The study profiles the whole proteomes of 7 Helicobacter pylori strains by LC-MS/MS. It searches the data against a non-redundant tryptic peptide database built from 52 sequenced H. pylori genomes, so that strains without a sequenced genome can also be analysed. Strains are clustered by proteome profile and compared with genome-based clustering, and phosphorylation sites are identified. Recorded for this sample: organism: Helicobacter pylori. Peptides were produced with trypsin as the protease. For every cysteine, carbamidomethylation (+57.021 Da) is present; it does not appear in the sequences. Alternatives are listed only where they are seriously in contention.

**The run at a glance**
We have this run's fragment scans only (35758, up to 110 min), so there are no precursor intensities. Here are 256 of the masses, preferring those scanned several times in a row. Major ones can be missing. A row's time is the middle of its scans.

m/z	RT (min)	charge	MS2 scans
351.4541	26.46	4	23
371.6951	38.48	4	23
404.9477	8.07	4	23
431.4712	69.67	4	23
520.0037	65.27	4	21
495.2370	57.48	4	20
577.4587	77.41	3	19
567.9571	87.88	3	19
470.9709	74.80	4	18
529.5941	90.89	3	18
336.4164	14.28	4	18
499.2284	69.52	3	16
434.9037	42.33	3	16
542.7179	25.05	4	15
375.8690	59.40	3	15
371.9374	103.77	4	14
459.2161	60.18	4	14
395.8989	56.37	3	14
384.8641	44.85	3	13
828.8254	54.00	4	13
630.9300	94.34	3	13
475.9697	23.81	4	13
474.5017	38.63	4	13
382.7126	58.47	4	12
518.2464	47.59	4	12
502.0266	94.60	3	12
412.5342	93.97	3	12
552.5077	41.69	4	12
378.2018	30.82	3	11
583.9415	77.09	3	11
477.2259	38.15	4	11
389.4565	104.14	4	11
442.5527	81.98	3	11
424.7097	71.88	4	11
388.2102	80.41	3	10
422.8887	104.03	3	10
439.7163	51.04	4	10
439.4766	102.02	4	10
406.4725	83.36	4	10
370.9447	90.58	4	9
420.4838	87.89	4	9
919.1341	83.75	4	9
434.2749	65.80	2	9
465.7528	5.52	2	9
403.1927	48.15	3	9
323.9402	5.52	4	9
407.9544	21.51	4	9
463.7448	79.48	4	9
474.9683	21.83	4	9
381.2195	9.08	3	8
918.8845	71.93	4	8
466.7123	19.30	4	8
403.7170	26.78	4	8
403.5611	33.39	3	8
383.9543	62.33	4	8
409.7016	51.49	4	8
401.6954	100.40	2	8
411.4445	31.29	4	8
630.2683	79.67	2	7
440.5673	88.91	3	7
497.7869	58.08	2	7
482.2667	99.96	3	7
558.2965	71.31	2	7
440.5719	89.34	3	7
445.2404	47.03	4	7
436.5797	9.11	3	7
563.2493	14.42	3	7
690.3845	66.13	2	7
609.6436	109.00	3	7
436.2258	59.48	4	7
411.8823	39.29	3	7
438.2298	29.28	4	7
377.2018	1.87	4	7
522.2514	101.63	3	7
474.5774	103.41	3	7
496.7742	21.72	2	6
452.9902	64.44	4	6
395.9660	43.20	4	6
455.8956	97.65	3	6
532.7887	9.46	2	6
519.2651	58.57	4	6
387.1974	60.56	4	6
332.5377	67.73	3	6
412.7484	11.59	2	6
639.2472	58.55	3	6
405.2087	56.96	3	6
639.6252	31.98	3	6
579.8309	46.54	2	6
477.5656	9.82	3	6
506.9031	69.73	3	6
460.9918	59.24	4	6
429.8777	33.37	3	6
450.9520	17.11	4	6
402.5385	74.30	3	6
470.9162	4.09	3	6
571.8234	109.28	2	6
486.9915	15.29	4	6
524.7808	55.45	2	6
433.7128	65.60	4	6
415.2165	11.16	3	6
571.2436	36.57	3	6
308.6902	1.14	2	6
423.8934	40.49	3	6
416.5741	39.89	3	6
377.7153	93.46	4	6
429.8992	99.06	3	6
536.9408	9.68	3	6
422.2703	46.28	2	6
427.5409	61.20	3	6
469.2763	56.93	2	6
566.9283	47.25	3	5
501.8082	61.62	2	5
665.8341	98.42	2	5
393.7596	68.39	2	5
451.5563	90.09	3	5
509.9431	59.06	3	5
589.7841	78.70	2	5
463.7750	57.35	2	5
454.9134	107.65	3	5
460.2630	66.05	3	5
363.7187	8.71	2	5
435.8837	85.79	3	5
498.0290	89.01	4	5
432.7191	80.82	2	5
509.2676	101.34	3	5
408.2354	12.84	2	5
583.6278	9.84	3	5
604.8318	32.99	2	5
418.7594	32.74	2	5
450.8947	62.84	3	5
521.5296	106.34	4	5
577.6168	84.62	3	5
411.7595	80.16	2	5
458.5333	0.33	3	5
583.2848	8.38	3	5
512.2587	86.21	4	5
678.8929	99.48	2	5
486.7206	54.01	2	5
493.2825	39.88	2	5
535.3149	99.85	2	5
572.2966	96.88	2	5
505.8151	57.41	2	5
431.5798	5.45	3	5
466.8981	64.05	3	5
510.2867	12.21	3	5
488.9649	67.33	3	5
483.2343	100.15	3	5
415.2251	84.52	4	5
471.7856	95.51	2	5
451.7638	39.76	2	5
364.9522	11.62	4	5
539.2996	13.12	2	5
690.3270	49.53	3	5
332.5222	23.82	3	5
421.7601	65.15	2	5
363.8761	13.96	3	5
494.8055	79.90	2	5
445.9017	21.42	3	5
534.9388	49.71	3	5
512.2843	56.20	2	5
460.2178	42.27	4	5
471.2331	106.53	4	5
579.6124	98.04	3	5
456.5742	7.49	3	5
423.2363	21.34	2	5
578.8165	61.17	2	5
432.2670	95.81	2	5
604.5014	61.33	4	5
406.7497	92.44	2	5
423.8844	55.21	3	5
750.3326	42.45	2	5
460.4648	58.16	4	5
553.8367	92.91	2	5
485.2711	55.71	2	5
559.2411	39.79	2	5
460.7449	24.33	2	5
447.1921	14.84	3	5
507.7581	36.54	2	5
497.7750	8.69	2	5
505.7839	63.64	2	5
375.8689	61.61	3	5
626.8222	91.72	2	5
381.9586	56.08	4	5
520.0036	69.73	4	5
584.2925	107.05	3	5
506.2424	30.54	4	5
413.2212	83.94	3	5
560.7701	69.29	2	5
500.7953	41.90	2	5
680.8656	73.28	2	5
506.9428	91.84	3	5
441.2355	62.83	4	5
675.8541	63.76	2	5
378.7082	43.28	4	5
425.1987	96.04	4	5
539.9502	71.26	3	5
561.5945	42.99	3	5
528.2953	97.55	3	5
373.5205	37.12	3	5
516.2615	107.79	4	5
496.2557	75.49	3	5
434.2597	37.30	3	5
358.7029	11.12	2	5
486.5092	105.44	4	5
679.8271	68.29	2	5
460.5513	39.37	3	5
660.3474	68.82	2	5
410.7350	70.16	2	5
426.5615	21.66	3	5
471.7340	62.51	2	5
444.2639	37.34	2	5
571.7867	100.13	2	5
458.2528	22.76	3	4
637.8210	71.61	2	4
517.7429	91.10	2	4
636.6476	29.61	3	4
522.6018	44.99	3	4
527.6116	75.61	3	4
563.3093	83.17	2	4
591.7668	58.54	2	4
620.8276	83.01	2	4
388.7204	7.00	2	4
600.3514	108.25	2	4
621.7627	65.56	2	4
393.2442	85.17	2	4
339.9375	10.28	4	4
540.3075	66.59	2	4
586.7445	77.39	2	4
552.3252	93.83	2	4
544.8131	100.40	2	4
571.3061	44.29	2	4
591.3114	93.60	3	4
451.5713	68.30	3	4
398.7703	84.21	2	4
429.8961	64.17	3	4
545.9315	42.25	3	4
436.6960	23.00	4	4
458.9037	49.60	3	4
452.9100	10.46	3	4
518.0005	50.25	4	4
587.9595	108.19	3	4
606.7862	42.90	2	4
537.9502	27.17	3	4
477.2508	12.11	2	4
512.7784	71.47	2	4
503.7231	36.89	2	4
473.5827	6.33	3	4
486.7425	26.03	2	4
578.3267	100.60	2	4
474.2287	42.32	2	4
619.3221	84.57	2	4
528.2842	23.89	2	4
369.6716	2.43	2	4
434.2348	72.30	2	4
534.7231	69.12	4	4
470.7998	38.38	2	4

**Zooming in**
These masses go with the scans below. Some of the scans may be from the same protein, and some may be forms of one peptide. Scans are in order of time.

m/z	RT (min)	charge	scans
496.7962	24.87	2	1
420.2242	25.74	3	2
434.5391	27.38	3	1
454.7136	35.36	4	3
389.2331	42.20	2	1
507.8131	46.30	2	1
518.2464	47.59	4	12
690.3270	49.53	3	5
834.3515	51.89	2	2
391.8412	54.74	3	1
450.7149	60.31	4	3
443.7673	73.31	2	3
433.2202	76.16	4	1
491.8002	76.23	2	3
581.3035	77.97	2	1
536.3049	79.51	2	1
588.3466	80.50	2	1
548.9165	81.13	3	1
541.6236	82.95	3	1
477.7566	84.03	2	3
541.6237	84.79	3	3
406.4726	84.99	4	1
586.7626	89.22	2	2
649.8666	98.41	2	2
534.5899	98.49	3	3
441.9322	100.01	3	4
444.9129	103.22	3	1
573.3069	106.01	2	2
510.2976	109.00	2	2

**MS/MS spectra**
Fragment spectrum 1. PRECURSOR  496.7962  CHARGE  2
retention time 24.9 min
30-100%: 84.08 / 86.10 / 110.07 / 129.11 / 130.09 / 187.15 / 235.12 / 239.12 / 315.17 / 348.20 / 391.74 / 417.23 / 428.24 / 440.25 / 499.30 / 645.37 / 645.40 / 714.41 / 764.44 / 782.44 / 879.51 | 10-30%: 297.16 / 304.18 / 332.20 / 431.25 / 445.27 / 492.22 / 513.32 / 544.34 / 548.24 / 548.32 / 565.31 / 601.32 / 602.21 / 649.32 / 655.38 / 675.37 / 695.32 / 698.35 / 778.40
Matches:
* IPHTVLNAK, probability 99%
Source protein: Protein translocase subunit SecA (secA, O25475)
Interpreted peaks: y3 (332.20) | y4 (445.27) | y5 (544.34) | y6 (645.40) | y7 (782.44) | y7++ (391.74) | y8 (879.51) | y8++ (440.25) | b3 (348.20) | b5 (548.32) | y3-NH3 (315.17) | y4-NH3 (428.24) | y7-H2O (764.44) | y8-H2O++ (431.25) | PH internal (235.12) | immonium H (110.07)

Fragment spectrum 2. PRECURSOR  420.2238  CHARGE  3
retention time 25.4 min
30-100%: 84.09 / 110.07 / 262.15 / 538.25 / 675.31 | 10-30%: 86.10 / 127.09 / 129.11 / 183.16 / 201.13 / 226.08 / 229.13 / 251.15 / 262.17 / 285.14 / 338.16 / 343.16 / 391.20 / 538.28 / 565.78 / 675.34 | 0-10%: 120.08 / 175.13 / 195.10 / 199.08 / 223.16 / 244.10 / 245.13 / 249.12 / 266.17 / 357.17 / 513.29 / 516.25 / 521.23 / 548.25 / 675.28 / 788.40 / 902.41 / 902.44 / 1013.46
Matches:
* KVENLHFESR, probability 99%
Source protein: Protein translocase subunit SecA (secA, O25475)
Interpreted peaks: y2 (262.15) | y3 (391.20) | y4 (538.25) | y5 (675.31) | y5++ (338.16) | y6 (788.40) | y7 (902.44) | y8++ (516.25) | y9++ (565.78) | y2-NH3 (245.13) | y4-NH3 (521.23) | y8-H2O (1013.46) | VEN internal (343.16) | ENL internal (357.17) | immonium H (110.07) | immonium F (120.08)

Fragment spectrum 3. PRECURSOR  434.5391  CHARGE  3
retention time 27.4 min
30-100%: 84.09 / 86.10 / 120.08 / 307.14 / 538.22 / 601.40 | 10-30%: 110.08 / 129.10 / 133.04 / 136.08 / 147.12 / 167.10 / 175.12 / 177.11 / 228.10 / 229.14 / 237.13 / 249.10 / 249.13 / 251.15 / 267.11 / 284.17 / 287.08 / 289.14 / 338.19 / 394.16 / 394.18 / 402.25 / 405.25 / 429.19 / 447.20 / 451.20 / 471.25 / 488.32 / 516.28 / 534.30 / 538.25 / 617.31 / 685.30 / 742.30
Matches:
* KGCTLGFSGSCK, probability 90%
Source protein: Putative beta-lactamase HcpD (hcpD, O24968)
Interpreted peaks: y2 (307.14) | y4 (451.20) | y6 (685.30) | b4 (447.20) | b6 (617.31) | b4-H2O (429.19) | immonium F (120.08) | immonium C(cam) (133.04)

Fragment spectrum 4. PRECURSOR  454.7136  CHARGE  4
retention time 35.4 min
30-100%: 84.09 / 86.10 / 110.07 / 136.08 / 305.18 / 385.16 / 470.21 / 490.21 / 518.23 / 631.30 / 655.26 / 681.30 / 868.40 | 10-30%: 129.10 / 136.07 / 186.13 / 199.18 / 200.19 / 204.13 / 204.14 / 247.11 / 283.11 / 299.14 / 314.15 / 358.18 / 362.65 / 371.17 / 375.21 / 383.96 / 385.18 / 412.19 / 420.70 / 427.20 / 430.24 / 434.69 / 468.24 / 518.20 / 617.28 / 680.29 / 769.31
Matches:
* RGSGCHNVAVM(+15.99)YYTGK, probability 90%
Source protein: Putative beta-lactamase HcpD (hcpD, O24968)
Interpreted peaks: y3 (305.18) | y4 (468.24) | y5 (631.30) | b4 (358.18) | b7 (769.31) | b7++ (385.16) | b8 (868.40) | b9++ (470.21) | y1-H2O (129.10) | immonium Y (136.07)

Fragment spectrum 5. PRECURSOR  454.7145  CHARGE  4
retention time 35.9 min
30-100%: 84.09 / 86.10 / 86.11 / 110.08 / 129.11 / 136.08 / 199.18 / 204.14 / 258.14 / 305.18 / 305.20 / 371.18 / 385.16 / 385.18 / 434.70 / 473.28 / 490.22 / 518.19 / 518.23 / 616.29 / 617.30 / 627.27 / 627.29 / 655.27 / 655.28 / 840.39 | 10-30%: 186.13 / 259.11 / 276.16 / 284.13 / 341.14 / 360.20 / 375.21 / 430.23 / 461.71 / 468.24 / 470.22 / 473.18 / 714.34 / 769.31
Same precursor as scan 4. Recurring here: that scan's b7, b7++, b9++ and y4.
Matches:
* RGSGCHNVAVM(+15.99)YYTGK, probability 90%
Source protein: Putative beta-lactamase HcpD (hcpD, O24968)
Interpreted peaks: y2 (204.14) | y4 (468.24) | b6 (655.27) | b7 (769.31) | b7++ (385.16) | b8++ (434.70) | b9++ (470.22) | y6-CH4SO (714.34) | b3-NH3 (284.13) | b9-NH3++ (461.71) | a6 (627.27)

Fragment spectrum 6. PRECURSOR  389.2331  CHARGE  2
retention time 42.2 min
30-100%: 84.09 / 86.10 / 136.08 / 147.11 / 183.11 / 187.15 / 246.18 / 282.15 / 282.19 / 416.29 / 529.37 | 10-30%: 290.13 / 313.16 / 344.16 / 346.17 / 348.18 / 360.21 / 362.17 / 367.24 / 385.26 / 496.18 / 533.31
Matches:
* M(+15.99)TIGLVK, probability 90%
Source protein: Alanine dehydrogenase 1 (B0X41_01790, A0AB36KHG9)
Interpreted peaks: y1 (147.11) | y4 (416.29) | y5 (529.37) | b3 (362.17) | b3-H2O (344.16)

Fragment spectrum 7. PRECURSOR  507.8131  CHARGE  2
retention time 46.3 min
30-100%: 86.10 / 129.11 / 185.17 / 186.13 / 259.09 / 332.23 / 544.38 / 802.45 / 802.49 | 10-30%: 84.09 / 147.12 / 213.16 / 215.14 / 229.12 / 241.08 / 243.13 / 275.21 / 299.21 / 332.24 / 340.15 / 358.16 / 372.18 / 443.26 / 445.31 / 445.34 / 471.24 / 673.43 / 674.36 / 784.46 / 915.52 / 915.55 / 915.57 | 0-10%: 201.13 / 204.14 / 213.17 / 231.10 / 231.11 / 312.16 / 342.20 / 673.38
Matches:
* VLEEVIGKK, probability 99%
Source protein: Putative beta-lactamase HcpD (hcpD, O24968)
Interpreted peaks: y2 (275.21) | y3 (332.23) | y4 (445.31) | y5 (544.38) | y6 (673.43) | y7 (802.45) | y8 (915.55) | b2 (213.16) | b3 (342.20) | b4 (471.24) | y7-H2O (784.46) | IGK internal (299.21) | EEV internal (358.16)

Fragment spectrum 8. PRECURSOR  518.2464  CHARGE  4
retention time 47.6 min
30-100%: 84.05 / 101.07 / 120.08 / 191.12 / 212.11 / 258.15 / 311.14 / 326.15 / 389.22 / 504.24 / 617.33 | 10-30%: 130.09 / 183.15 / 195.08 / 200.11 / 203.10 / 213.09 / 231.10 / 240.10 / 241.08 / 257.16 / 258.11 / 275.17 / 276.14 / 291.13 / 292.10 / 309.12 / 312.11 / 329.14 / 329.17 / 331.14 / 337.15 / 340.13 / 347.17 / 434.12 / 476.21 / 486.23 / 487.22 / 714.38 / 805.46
Matches:
* AFQEAQQNNPNNPIN(+0.98)NQK, probability 60%
* AFQEAQQNNPNNPINN(+0.98)QK, probability 25%
Positional isomers that this scan does not fully resolve.
Source protein: 3-dehydroquinate dehydratase (aroQ, A0A086RT26)
Interpreted peaks for the leading candidate: y2 (275.17) | y3 (389.22) | y4 (504.24) | y5 (617.33) | y6 (714.38) | b3 (347.17) | b4 (476.21) | y4-H2O (486.23) | y4-NH3 (487.22) | b3-H2O (329.17) | a2 (191.12) | NNP internal (326.15) | immonium F (120.08)

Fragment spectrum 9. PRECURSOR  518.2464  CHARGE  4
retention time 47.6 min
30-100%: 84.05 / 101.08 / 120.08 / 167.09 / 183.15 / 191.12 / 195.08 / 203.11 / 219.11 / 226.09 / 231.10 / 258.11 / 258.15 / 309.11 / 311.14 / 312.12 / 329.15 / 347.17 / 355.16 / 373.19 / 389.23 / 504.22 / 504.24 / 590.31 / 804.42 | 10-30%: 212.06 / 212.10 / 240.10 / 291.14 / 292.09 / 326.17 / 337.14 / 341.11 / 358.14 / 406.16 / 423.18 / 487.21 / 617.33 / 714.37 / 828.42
Matches:
* AFQEAQQNNPNNPINN(+0.98)QK, probability 45%
* AFQEAQQNNPNNPIN(+0.98)NQK, probability 30%
* AFQEAQQNNPNNPINNQ(+0.98)K, probability 15%
Positional isomers that this scan does not fully resolve.
Source protein: 3-dehydroquinate dehydratase (aroQ, A0A086RT26)
Interpreted peaks for the leading candidate: y4 (504.24) | y5 (617.33) | y6 (714.37) | y7 (828.42) | b2 (219.11) | b3 (347.17) | y2-NH3 (258.15) | y4-NH3 (487.21) | a2 (191.12) | immonium F (120.08)

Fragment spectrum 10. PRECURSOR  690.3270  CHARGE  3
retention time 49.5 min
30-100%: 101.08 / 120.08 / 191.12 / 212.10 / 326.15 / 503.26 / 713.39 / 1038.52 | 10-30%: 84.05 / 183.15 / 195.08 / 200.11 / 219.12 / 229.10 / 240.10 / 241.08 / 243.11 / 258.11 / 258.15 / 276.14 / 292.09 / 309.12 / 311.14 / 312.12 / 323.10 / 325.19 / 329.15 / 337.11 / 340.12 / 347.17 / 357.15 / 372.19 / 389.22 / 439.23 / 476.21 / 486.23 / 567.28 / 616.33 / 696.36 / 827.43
Matches:
* AFQEAQQNNPNNPINNQK, probability 99%
Source protein: 3-dehydroquinate dehydratase (aroQ, A0A086RT26)
Interpreted peaks: y3 (389.22) | y4 (503.26) | y5 (616.33) | y6 (713.39) | y7 (827.43) | y9 (1038.52) | b2 (219.12) | b3 (347.17) | b4 (476.21) | y2-NH3 (258.15) | y3-NH3 (372.19) | y4-NH3 (486.23) | y6-NH3 (696.36) | a2 (191.12) | QN internal (243.11) | QEA-H2O internal (311.14) | QEA internal (329.15) | QNN internal (357.15) | NNPI internal (439.23)

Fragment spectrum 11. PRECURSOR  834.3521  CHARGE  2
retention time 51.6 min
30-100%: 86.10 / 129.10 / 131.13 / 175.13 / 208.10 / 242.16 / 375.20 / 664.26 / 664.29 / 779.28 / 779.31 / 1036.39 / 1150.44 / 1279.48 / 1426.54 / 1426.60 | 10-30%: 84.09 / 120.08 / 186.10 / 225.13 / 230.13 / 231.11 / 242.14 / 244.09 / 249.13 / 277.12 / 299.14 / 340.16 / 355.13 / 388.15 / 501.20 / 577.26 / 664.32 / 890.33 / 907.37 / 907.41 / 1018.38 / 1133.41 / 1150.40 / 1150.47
Matches:
* IQFENEQDSSDAER, probability 99%
Source protein: Protein translocase subunit SecA (secA, O25475)
Interpreted peaks: y3 (375.20) | y5 (577.26) | y6 (664.29) | y7 (779.31) | y8 (907.37) | y10 (1150.47) | y11 (1279.48) | y12 (1426.60) | y8-NH3 (890.33) | b2-NH3 (225.13)

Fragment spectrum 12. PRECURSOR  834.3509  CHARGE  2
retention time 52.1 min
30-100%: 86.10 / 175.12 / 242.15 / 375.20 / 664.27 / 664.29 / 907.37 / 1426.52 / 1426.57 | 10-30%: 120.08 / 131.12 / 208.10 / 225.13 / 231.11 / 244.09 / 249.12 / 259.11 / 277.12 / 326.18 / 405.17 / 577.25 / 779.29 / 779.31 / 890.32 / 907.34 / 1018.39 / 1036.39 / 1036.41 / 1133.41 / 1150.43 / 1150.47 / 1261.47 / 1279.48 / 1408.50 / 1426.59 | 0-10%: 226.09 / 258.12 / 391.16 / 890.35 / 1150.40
Same precursor as scan 11. Recurring here: scan 11's y3, y5, y6, y7, y8, y10, y11 and y12.
Matches:
* IQFENEQDSSDAER, probability 99%
Source protein: Protein translocase subunit SecA (secA, O25475)
Interpreted peaks: y1 (175.12) | y3 (375.20) | y5 (577.25) | y6 (664.29) | y7 (779.31) | y8 (907.37) | y9 (1036.41) | y10 (1150.47) | y11 (1279.48) | y12 (1426.57) | b2 (242.15) | y8-NH3 (890.35) | y9-H2O (1018.39) | y10-NH3 (1133.41) | b2-NH3 (225.13) | EN internal (244.09) | FEN internal (391.16) | QFE internal (405.17)

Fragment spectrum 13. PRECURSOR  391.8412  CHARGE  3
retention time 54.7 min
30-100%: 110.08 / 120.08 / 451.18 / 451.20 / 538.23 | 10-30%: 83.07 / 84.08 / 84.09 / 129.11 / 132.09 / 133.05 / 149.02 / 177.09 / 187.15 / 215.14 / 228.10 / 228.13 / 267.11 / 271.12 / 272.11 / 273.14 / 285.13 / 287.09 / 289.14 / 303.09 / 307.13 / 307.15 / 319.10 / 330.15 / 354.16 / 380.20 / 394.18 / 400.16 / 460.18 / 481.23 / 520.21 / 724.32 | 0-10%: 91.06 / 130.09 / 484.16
Matches:
* GCTLGFSGSCK, probability 90%
Source protein: Putative beta-lactamase HcpD (hcpD, O24968)
Interpreted peaks: y3 (394.18) | y4 (451.20) | y5 (538.23) | b3 (319.10) | y7-H2O (724.32) | immonium K-NH3 (84.08)

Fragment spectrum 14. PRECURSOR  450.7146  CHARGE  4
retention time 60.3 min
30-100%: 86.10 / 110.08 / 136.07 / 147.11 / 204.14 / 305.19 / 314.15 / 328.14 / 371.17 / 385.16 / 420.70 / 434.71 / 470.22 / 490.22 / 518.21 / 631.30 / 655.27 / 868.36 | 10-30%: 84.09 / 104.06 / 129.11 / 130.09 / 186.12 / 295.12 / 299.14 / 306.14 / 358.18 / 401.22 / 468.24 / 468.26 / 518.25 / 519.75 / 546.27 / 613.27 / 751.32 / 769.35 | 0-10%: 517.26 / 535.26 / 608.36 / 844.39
Against scan 4, the neutral mass is about 16.00 Da lighter. The peaks in common include scan 4's b4, b7++, b9++ and y5.
Matches:
* RGSGCHNVAVMYYTGK, probability 99%
Source protein: Putative beta-lactamase HcpD (hcpD, O24968)
Interpreted peaks: y1 (147.11) | y5 (631.30) | b4 (358.18) | b5 (518.21) | b6 (655.27) | b6++ (328.14) | b7++ (385.16) | b9++ (470.22) | b10++ (519.75) | y7-NH3 (844.39) | b7-H2O (751.32) | a5 (490.22) | VAVM internal (401.22) | immonium Y (136.07)

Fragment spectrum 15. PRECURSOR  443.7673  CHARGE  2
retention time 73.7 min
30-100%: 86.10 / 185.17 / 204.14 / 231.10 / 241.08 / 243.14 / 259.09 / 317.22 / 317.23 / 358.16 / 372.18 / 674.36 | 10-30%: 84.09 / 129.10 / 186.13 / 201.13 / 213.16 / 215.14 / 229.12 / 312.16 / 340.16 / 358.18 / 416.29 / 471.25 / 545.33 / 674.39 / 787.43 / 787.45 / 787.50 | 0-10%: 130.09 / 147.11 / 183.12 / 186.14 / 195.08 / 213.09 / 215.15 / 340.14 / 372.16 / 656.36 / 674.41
Against scan 7, the neutral mass is about 128.09 Da lighter. Shared peaks include scan 7's b2 and b4. Moved by the same mass: scan 7's y3 to 204.14 (y2 here), y4 to 317.22 (y3 here), y5 to 416.29 (y4 here), y6 to 545.33 (y5 here), y7 to 674.36 (y6 here).
Matches:
* VLEEVIGK, probability 99%
Source protein: Putative beta-lactamase HcpD (hcpD, O24968)
Interpreted peaks: y1 (147.11) | y2 (204.14) | y3 (317.22) | y4 (416.29) | y5 (545.33) | y6 (674.36) | y7 (787.45) | b2 (213.16) | b4 (471.25) | y2-H2O (186.13) | y6-H2O (656.36) | LEE internal (372.18)

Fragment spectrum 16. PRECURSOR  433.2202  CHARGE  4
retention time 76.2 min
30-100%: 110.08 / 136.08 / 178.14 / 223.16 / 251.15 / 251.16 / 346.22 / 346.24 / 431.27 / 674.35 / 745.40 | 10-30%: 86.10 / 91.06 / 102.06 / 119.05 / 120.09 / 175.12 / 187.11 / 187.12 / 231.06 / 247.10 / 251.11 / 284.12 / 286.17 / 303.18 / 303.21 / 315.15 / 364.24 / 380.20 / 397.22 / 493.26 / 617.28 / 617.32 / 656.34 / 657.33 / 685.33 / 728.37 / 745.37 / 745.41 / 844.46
Matches:
* HLLEYDDVANEQRK, probability 95%
Source protein: Protein translocase subunit SecA (secA, O25475)
Interpreted peaks: y2 (303.21) | y3 (431.27) | y5 (674.35) | y6 (745.40) | y7 (844.46) | b2 (251.15) | b5 (656.34) | y5-NH3 (657.33) | y6-NH3 (728.37) | b3-H2O (346.22) | a2 (223.16) | DD internal (231.06)

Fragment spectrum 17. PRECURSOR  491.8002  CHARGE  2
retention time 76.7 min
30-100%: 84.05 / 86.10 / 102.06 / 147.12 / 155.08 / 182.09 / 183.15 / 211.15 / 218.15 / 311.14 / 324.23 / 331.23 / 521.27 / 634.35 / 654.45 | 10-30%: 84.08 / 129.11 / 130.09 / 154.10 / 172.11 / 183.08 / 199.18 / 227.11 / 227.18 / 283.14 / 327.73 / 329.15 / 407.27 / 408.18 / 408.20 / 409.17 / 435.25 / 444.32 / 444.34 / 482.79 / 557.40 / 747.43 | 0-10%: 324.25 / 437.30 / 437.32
Matches:
* QAEPLIIAK, probability 99%
Source protein: ATP-dependent Clp protease ATP-binding subunit ClpX (clpX, O25926)
Interpreted peaks: y1 (147.12) | y2 (218.15) | y3 (331.23) | y4 (444.32) | y5 (557.40) | y6 (654.45) | y6++ (327.73) | b3 (329.15) | b2-H2O (182.09) | b2-NH3 (183.08) | b3-H2O (311.14) | b4-H2O (408.18) | b4-NH3 (409.17) | b5-H2O (521.27) | b6-H2O (634.35) | b7-H2O (747.43) | a2 (172.11) | p-H2O++ (482.79) | PL-CO internal (183.15) | LI-CO internal (199.18) | PL internal (211.15) | LI internal (227.18) | PLI internal (324.23)

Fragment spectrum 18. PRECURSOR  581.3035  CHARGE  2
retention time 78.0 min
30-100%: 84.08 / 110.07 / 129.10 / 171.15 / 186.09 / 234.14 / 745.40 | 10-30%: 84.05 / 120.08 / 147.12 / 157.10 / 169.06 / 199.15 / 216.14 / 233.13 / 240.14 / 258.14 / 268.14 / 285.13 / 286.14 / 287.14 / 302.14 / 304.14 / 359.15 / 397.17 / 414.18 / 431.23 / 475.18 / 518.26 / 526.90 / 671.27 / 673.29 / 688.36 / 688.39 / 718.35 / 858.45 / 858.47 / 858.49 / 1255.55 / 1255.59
Matches:
* GVM(+15.99)LGGLSGAQR, probability 99%
Source protein: Alanine dehydrogenase 1 (B0X41_01790, A0AB36KHG9)
Interpreted peaks: y4 (431.23) | y5 (518.26) | y7 (688.39) | y8 (745.40) | y9 (858.47) | b2 (157.10) | a2 (129.10) | GLS internal (258.14)

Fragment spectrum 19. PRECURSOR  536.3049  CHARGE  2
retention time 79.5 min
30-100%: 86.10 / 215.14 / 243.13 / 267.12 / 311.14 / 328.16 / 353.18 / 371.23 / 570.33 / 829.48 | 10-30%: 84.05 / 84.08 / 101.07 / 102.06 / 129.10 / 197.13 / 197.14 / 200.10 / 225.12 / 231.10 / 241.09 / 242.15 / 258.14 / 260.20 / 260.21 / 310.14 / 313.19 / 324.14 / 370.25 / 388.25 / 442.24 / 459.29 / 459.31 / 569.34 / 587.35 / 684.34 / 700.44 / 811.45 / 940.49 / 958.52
Matches:
* LEEIQAQLK, probability 99%
Source protein: ATP synthase subunit b (atpF, Q9ZK77)
Interpreted peaks: y2 (260.20) | y3 (388.25) | y4 (459.29) | y5 (587.35) | y6 (700.44) | y7 (829.48) | y8 (958.52) | b2 (243.13) | b6 (684.34) | y3-H2O (370.25) | y3-NH3 (371.23) | y5-NH3 (570.33) | y8-H2O (940.49) | b2-H2O (225.12) | a2 (215.14) | IQA internal (313.19)

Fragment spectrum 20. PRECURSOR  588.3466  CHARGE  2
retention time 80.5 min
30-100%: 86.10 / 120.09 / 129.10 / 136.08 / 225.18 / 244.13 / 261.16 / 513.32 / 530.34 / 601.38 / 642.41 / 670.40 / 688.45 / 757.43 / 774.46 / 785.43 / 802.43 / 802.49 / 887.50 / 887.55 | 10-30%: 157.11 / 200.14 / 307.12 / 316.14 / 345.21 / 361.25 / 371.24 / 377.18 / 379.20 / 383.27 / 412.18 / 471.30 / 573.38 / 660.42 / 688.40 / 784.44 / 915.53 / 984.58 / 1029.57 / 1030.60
Matches:
* RIIFASNLNK, probability 99%
Source protein: ATP-dependent Clp protease ATP-binding subunit ClpX (clpX, O25926)
Interpreted peaks: y2 (261.16) | b3 (383.27) | b4 (530.34) | b5 (601.38) | b6 (688.40) | b8 (915.53) | b9 (1029.57) | y2-NH3 (244.13) | b4-NH3 (513.32) | b6-H2O (670.40) | b7-H2O (784.44) | b7-NH3 (785.43) | a5 (573.38) | a6 (660.42)

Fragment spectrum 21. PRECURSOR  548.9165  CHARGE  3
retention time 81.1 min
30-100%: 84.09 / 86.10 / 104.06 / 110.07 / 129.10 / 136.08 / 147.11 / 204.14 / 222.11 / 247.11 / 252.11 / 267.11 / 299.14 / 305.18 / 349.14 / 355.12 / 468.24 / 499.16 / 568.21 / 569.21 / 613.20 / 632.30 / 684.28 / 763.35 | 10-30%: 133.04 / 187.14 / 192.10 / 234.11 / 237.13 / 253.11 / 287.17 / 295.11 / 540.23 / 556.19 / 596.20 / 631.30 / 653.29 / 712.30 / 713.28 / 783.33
Matches:
* GSGCHNVAVMYYTGK isolated at M+1, probability 75%
Source protein: Putative beta-lactamase HcpD (hcpD, O24968), if the peptide is right
Interpreted peaks: y1 (147.11) | y2 (204.14) | y3 (305.18) | y4 (468.24) | b5 (499.16) | b8 (783.33) | y1-H2O (129.10) | y3-H2O (287.17) | b6-NH3 (596.20) | b13-NH3++ (712.30) | GCH internal (355.12) | immonium C(cam) (133.04) | immonium Y (136.08)

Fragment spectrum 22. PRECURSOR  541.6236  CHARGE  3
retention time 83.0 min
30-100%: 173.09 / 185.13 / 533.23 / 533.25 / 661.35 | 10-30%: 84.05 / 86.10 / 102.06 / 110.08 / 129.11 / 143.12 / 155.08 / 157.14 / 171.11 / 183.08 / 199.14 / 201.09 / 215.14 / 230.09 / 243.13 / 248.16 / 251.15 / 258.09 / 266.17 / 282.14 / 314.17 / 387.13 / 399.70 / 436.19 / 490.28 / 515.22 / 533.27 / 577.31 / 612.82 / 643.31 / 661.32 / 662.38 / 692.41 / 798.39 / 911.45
Matches:
* EAVVALELHKPCEK, probability 90%
Source protein: a variant or close relative of Cytosol aminopeptidase (pepA, O25294)
Interpreted peaks: y3 (436.19) | y4 (533.23) | y6 (798.39) | y6++ (399.70) | y9++ (577.31) | y10++ (612.82) | b2 (201.09) | y4-H2O (515.22) | b2-H2O (183.08) | b3-H2O (282.14) | a2 (173.09) | ALE internal (314.17)

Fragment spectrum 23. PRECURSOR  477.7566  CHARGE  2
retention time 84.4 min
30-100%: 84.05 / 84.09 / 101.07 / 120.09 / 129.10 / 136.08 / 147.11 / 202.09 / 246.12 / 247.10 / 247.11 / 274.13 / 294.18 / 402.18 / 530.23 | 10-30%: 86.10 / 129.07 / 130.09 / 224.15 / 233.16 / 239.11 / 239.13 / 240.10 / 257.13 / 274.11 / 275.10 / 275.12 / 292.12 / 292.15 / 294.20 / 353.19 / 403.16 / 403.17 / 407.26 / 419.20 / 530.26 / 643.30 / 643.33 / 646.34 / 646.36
Matches:
* QYQQLFK, probability 90%
Source protein: ATP-dependent Clp protease ATP-binding subunit ClpX (clpX, O25926)
Interpreted peaks: y1 (147.11) | y2 (294.18) | y3 (407.26) | b2 (292.12) | y1-H2O (129.10) | y1-NH3 (130.09) | y5-NH3 (646.36) | b2-NH3 (275.10) | b3-H2O (402.18) | b3-NH3 (403.16) | b4-H2O (530.23) | b5-H2O (643.33)

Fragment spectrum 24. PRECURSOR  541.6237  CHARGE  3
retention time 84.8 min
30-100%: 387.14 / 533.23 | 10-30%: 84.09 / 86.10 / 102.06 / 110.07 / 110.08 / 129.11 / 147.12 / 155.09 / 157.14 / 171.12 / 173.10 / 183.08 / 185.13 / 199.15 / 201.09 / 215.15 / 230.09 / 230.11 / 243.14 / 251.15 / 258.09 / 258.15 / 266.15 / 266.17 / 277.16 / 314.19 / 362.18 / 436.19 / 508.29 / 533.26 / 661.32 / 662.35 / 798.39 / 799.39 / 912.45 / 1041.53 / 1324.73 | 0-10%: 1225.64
Same precursor as scan 22, but 2 min later. The peaks in common include scan 22's b2, y3, y4 and y6.
Matches:
* EAVVALELHKPCEK, probability 90%
Source protein: a variant or close relative of Cytosol aminopeptidase (pepA, O25294)
Interpreted peaks: y3 (436.19) | y4 (533.23) | y5 (661.32) | y6 (798.39) | y11++ (662.35) | b2 (201.09) | b2-H2O (183.08) | immonium L/I (86.10) | immonium H (110.07)

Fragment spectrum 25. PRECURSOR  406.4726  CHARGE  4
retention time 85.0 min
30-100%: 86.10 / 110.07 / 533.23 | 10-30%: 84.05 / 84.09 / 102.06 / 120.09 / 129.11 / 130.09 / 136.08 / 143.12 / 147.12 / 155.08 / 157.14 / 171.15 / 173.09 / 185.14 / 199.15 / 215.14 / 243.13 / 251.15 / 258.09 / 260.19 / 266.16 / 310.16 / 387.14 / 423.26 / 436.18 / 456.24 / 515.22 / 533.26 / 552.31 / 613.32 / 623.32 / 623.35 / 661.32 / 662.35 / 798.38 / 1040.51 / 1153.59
The same neutral mass as scan 24, at another charge and at about the same time. Shared peaks include scan 24's y3, y4, y5, y6 and y11++.
Matches:
* EAVVALELHKPCEK, probability 99%
Source protein: a variant or close relative of Cytosol aminopeptidase (pepA, O25294)
Interpreted peaks: y3 (436.18) | y4 (533.23) | y5 (661.32) | y6 (798.38) | y7++ (456.24) | y8 (1040.51) | y9 (1153.59) | y11++ (662.35) | y4-H2O (515.22) | a2 (173.09)

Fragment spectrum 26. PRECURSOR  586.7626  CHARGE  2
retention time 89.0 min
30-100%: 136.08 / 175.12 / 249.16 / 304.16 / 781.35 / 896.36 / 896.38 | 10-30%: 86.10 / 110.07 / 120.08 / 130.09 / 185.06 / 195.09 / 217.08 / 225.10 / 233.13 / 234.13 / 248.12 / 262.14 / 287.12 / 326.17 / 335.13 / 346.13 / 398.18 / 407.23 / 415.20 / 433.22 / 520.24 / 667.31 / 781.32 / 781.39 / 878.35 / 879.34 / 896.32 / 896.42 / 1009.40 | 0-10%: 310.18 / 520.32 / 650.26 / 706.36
Matches:
* YLDNFSEER, probability 99%
Source protein: Protein translocase subunit SecA (secA, O25475)
Interpreted peaks: y1 (175.12) | y2 (304.16) | y4 (520.24) | y5 (667.31) | y6 (781.35) | y7 (896.38) | y3-H2O (415.20) | y7-H2O (878.35) | y7-NH3 (879.34) | a2 (249.16) | SE internal (217.08) | immonium L/I (86.10) | immonium Y (136.08)

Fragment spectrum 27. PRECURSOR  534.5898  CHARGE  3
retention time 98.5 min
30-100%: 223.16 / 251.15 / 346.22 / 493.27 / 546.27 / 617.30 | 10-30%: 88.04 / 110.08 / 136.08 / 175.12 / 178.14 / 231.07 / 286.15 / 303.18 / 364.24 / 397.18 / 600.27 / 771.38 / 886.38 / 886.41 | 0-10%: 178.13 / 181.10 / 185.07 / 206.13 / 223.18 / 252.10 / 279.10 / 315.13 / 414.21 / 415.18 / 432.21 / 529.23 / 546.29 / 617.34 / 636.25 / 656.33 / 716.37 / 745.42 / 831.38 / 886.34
Relative to scan 16, the neutral mass is about 128.10 Da lighter. Recurring here: that scan's b2. Moved by the same mass: that scan's y6 to 617.30 (y5 here), y7 to 716.37 (y6 here).
Matches:
* HLLEYDDVANEQR, probability 99%
Source protein: Protein translocase subunit SecA (secA, O25475)
Interpreted peaks: y1 (175.12) | y2 (303.18) | y3 (432.21) | y4 (546.27) | y5 (617.30) | y6 (716.37) | b2 (251.15) | b3 (364.24) | b4 (493.27) | b6 (771.38) | b7 (886.38) | y2-NH3 (286.15) | y3-H2O (414.21) | y5-NH3 (600.27) | b3-H2O (346.22) | a2 (223.16) | ANE internal (315.13)

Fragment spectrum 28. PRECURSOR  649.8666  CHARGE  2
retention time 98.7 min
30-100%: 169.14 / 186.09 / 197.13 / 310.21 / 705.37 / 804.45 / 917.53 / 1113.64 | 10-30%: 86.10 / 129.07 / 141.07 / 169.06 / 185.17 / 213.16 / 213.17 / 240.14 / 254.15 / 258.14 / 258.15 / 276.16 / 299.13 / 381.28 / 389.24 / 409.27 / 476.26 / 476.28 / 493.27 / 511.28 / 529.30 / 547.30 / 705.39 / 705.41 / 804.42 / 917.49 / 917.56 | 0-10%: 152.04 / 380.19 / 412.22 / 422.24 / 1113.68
Matches:
* GQPVLVGTASIEK, probability 99%
Source protein: Protein translocase subunit SecA (secA, O25475)
Interpreted peaks: y2 (276.16) | y3 (389.24) | y5 (547.30) | y7 (705.37) | y8 (804.45) | y9 (917.53) | y11 (1113.64) | b2 (186.09) | y2-H2O (258.14) | y5-H2O (529.30) | b2-NH3 (169.06) | PVL internal (310.21)

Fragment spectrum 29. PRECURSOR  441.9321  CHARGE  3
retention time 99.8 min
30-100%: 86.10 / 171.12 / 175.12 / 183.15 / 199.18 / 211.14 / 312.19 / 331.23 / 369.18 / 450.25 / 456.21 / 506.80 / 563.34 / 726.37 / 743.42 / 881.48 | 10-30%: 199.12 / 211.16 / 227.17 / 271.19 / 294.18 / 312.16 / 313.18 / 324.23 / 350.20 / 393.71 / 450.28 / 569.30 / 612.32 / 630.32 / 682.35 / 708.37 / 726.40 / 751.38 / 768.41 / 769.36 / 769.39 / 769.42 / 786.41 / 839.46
Matches:
* TPLIISGPVDRR, probability 99%
Source protein: Protein translocase subunit SecA (secA, O25475)
Interpreted peaks: y1 (175.12) | y2 (331.23) | y6++ (350.20) | y7 (786.41) | y7++ (393.71) | y8++ (450.25) | y9++ (506.80) | y10++ (563.34) | b3 (312.19) | y6-NH3 (682.35) | y7-H2O (768.41) | y7-NH3 (769.39) | y8-H2O (881.48) | b3-H2O (294.18) | a2 (171.12) | LI-CO internal (199.18) | PL internal (211.14) | LI internal (227.17)

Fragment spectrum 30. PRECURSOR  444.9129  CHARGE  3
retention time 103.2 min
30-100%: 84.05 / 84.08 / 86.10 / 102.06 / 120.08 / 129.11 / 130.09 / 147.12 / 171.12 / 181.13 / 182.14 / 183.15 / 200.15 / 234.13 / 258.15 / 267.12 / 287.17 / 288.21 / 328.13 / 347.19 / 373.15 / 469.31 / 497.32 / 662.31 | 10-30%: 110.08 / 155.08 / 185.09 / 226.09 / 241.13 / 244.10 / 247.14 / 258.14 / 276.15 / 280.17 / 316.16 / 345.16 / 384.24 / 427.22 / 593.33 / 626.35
Matches:
* KASPIENFVAEK, probability 90%
Source protein: Protein translocase subunit SecA (secA, O25475)
Interpreted peaks: y3 (347.19) | y5 (593.33) | b3 (287.17) | b6 (626.35)

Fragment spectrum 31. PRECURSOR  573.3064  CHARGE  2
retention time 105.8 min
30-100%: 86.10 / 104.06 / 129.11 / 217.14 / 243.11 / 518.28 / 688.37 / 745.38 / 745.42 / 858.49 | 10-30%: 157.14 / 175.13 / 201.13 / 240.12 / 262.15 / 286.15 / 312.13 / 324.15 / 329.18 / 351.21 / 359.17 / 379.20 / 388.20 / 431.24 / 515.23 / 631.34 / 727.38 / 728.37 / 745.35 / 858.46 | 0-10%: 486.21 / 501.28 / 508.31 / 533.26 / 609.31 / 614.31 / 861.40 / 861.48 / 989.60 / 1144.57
Compared with scan 18, the neutral mass is about 15.99 Da lighter. Shared peaks include scan 18's y4, y7, y8 and y9.
Matches:
* GVMLGGLSGAQR, probability 99%
Source protein: Alanine dehydrogenase 1 (B0X41_01790, A0AB36KHG9)
Interpreted peaks: y4 (431.24) | y5 (518.28) | y6 (631.34) | y7 (688.37) | y8 (745.38) | y9 (858.49) | y2-NH3 (286.15) | y8-H2O (727.38) | y8-NH3 (728.37)

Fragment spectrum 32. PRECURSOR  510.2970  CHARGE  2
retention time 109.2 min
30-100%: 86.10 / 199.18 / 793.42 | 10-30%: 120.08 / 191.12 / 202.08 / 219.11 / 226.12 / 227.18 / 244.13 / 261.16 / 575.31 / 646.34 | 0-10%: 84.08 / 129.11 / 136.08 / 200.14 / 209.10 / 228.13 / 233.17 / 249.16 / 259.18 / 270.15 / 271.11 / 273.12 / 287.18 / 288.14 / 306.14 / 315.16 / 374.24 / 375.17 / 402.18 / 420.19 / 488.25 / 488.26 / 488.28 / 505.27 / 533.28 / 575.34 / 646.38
Compared with scan 20, the neutral mass is about 156.10 Da lighter. Shared peaks include that scan's y2. Shifted by that mass: that scan's b3 to 227.18 (b2 here), b4 to 374.24 (b3 here).
Matches:
* IIFASNLNK, probability 99%
Source protein: ATP-dependent Clp protease ATP-binding subunit ClpX (clpX, O25926)
Interpreted peaks: y2 (261.16) | y4 (488.28) | y5 (575.31) | y7 (793.42) | b2 (227.18) | b3 (374.24) | b6 (646.34) | y2-NH3 (244.13) | y6-NH3++ (315.16) | a2 (199.18) | NL-CO internal (200.14) | SN internal (202.08) | FA internal (219.11) | NL internal (228.13) | ASN internal (273.12) | FAS-H2O internal (288.14) | FAS internal (306.14) | FASN internal (420.19)

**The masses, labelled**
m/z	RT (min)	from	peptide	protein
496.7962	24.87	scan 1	IPHTVLNAK	secA
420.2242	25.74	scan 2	KVENLHFESR	secA
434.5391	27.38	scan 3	KGCTLGFSGSCK	hcpD
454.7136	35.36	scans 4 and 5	RGSGCHNVAVM(+15.99)YYTGK	hcpD
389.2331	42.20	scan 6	M(+15.99)TIGLVK	Alanine dehydrogenase 1 (A0AB36KHG9)
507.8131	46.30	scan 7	VLEEVIGKK	hcpD
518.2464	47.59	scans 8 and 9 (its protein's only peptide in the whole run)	AFQEAQQNNPNNPIN(+0.98)NQK (site uncertain)	aroQ (rests on one peptide)
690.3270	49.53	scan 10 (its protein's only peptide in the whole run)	AFQEAQQNNPNNPINNQK	aroQ (rests on one peptide)
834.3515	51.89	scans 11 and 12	IQFENEQDSSDAER	secA
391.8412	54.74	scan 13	GCTLGFSGSCK	hcpD
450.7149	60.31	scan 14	RGSGCHNVAVMYYTGK	hcpD
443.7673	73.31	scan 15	VLEEVIGK	hcpD
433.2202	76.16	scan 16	HLLEYDDVANEQRK	secA
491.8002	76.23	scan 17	QAEPLIIAK	clpX
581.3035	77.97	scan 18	GVM(+15.99)LGGLSGAQR	Alanine dehydrogenase 1 (A0AB36KHG9)
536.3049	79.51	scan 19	LEEIQAQLK	atpF
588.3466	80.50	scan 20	RIIFASNLNK	clpX
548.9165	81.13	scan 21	GSGCHNVAVMYYTGK isolated at M+1 (uncertain)	hcpD, if the peptide is right
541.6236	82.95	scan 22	EAVVALELHKPCEK	a variant or close relative of pepA
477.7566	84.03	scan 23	QYQQLFK	clpX
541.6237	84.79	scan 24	EAVVALELHKPCEK	a variant or close relative of pepA
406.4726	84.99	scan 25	EAVVALELHKPCEK	a variant or close relative of pepA
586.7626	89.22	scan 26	YLDNFSEER	secA
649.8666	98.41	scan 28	GQPVLVGTASIEK	secA
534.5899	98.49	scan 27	HLLEYDDVANEQR	secA
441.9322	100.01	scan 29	TPLIISGPVDRR	secA
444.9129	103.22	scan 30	KASPIENFVAEK	secA
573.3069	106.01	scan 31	GVMLGGLSGAQR	Alanine dehydrogenase 1 (A0AB36KHG9)
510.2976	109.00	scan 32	IIFASNLNK	clpX

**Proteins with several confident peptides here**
- Scans 1, 2, 11, 12, 16, 26, 27, 28, 29 and 30: 9 peptides of Protein translocase subunit SecA (secA, O25475). These scans cover residues 228-239, 438-450, 463-471, 593-602, 604-617, 687-698 and 785-807 of its 865 residues.
- Scans 3, 4, 5, 7, 13, 14 and 15: 5 peptides of Putative beta-lactamase HcpD (hcpD, O24968). These scans cover residues 239-254 and 269-289 of its 306 residues. Scan 21 may belong here too.
- Scans 6, 18 and 31: 2 peptides of Alanine dehydrogenase 1 (B0X41_01790, A0AB36KHG9). These scans cover residues 1-7 and 160-171 of its 380 residues.
- Scans 17, 20, 23 and 32: 4 peptides of ATP-dependent Clp protease ATP-binding subunit ClpX (clpX, O25926). These scans cover residues 22-31, 362-368 and 431-439 of its 446 residues.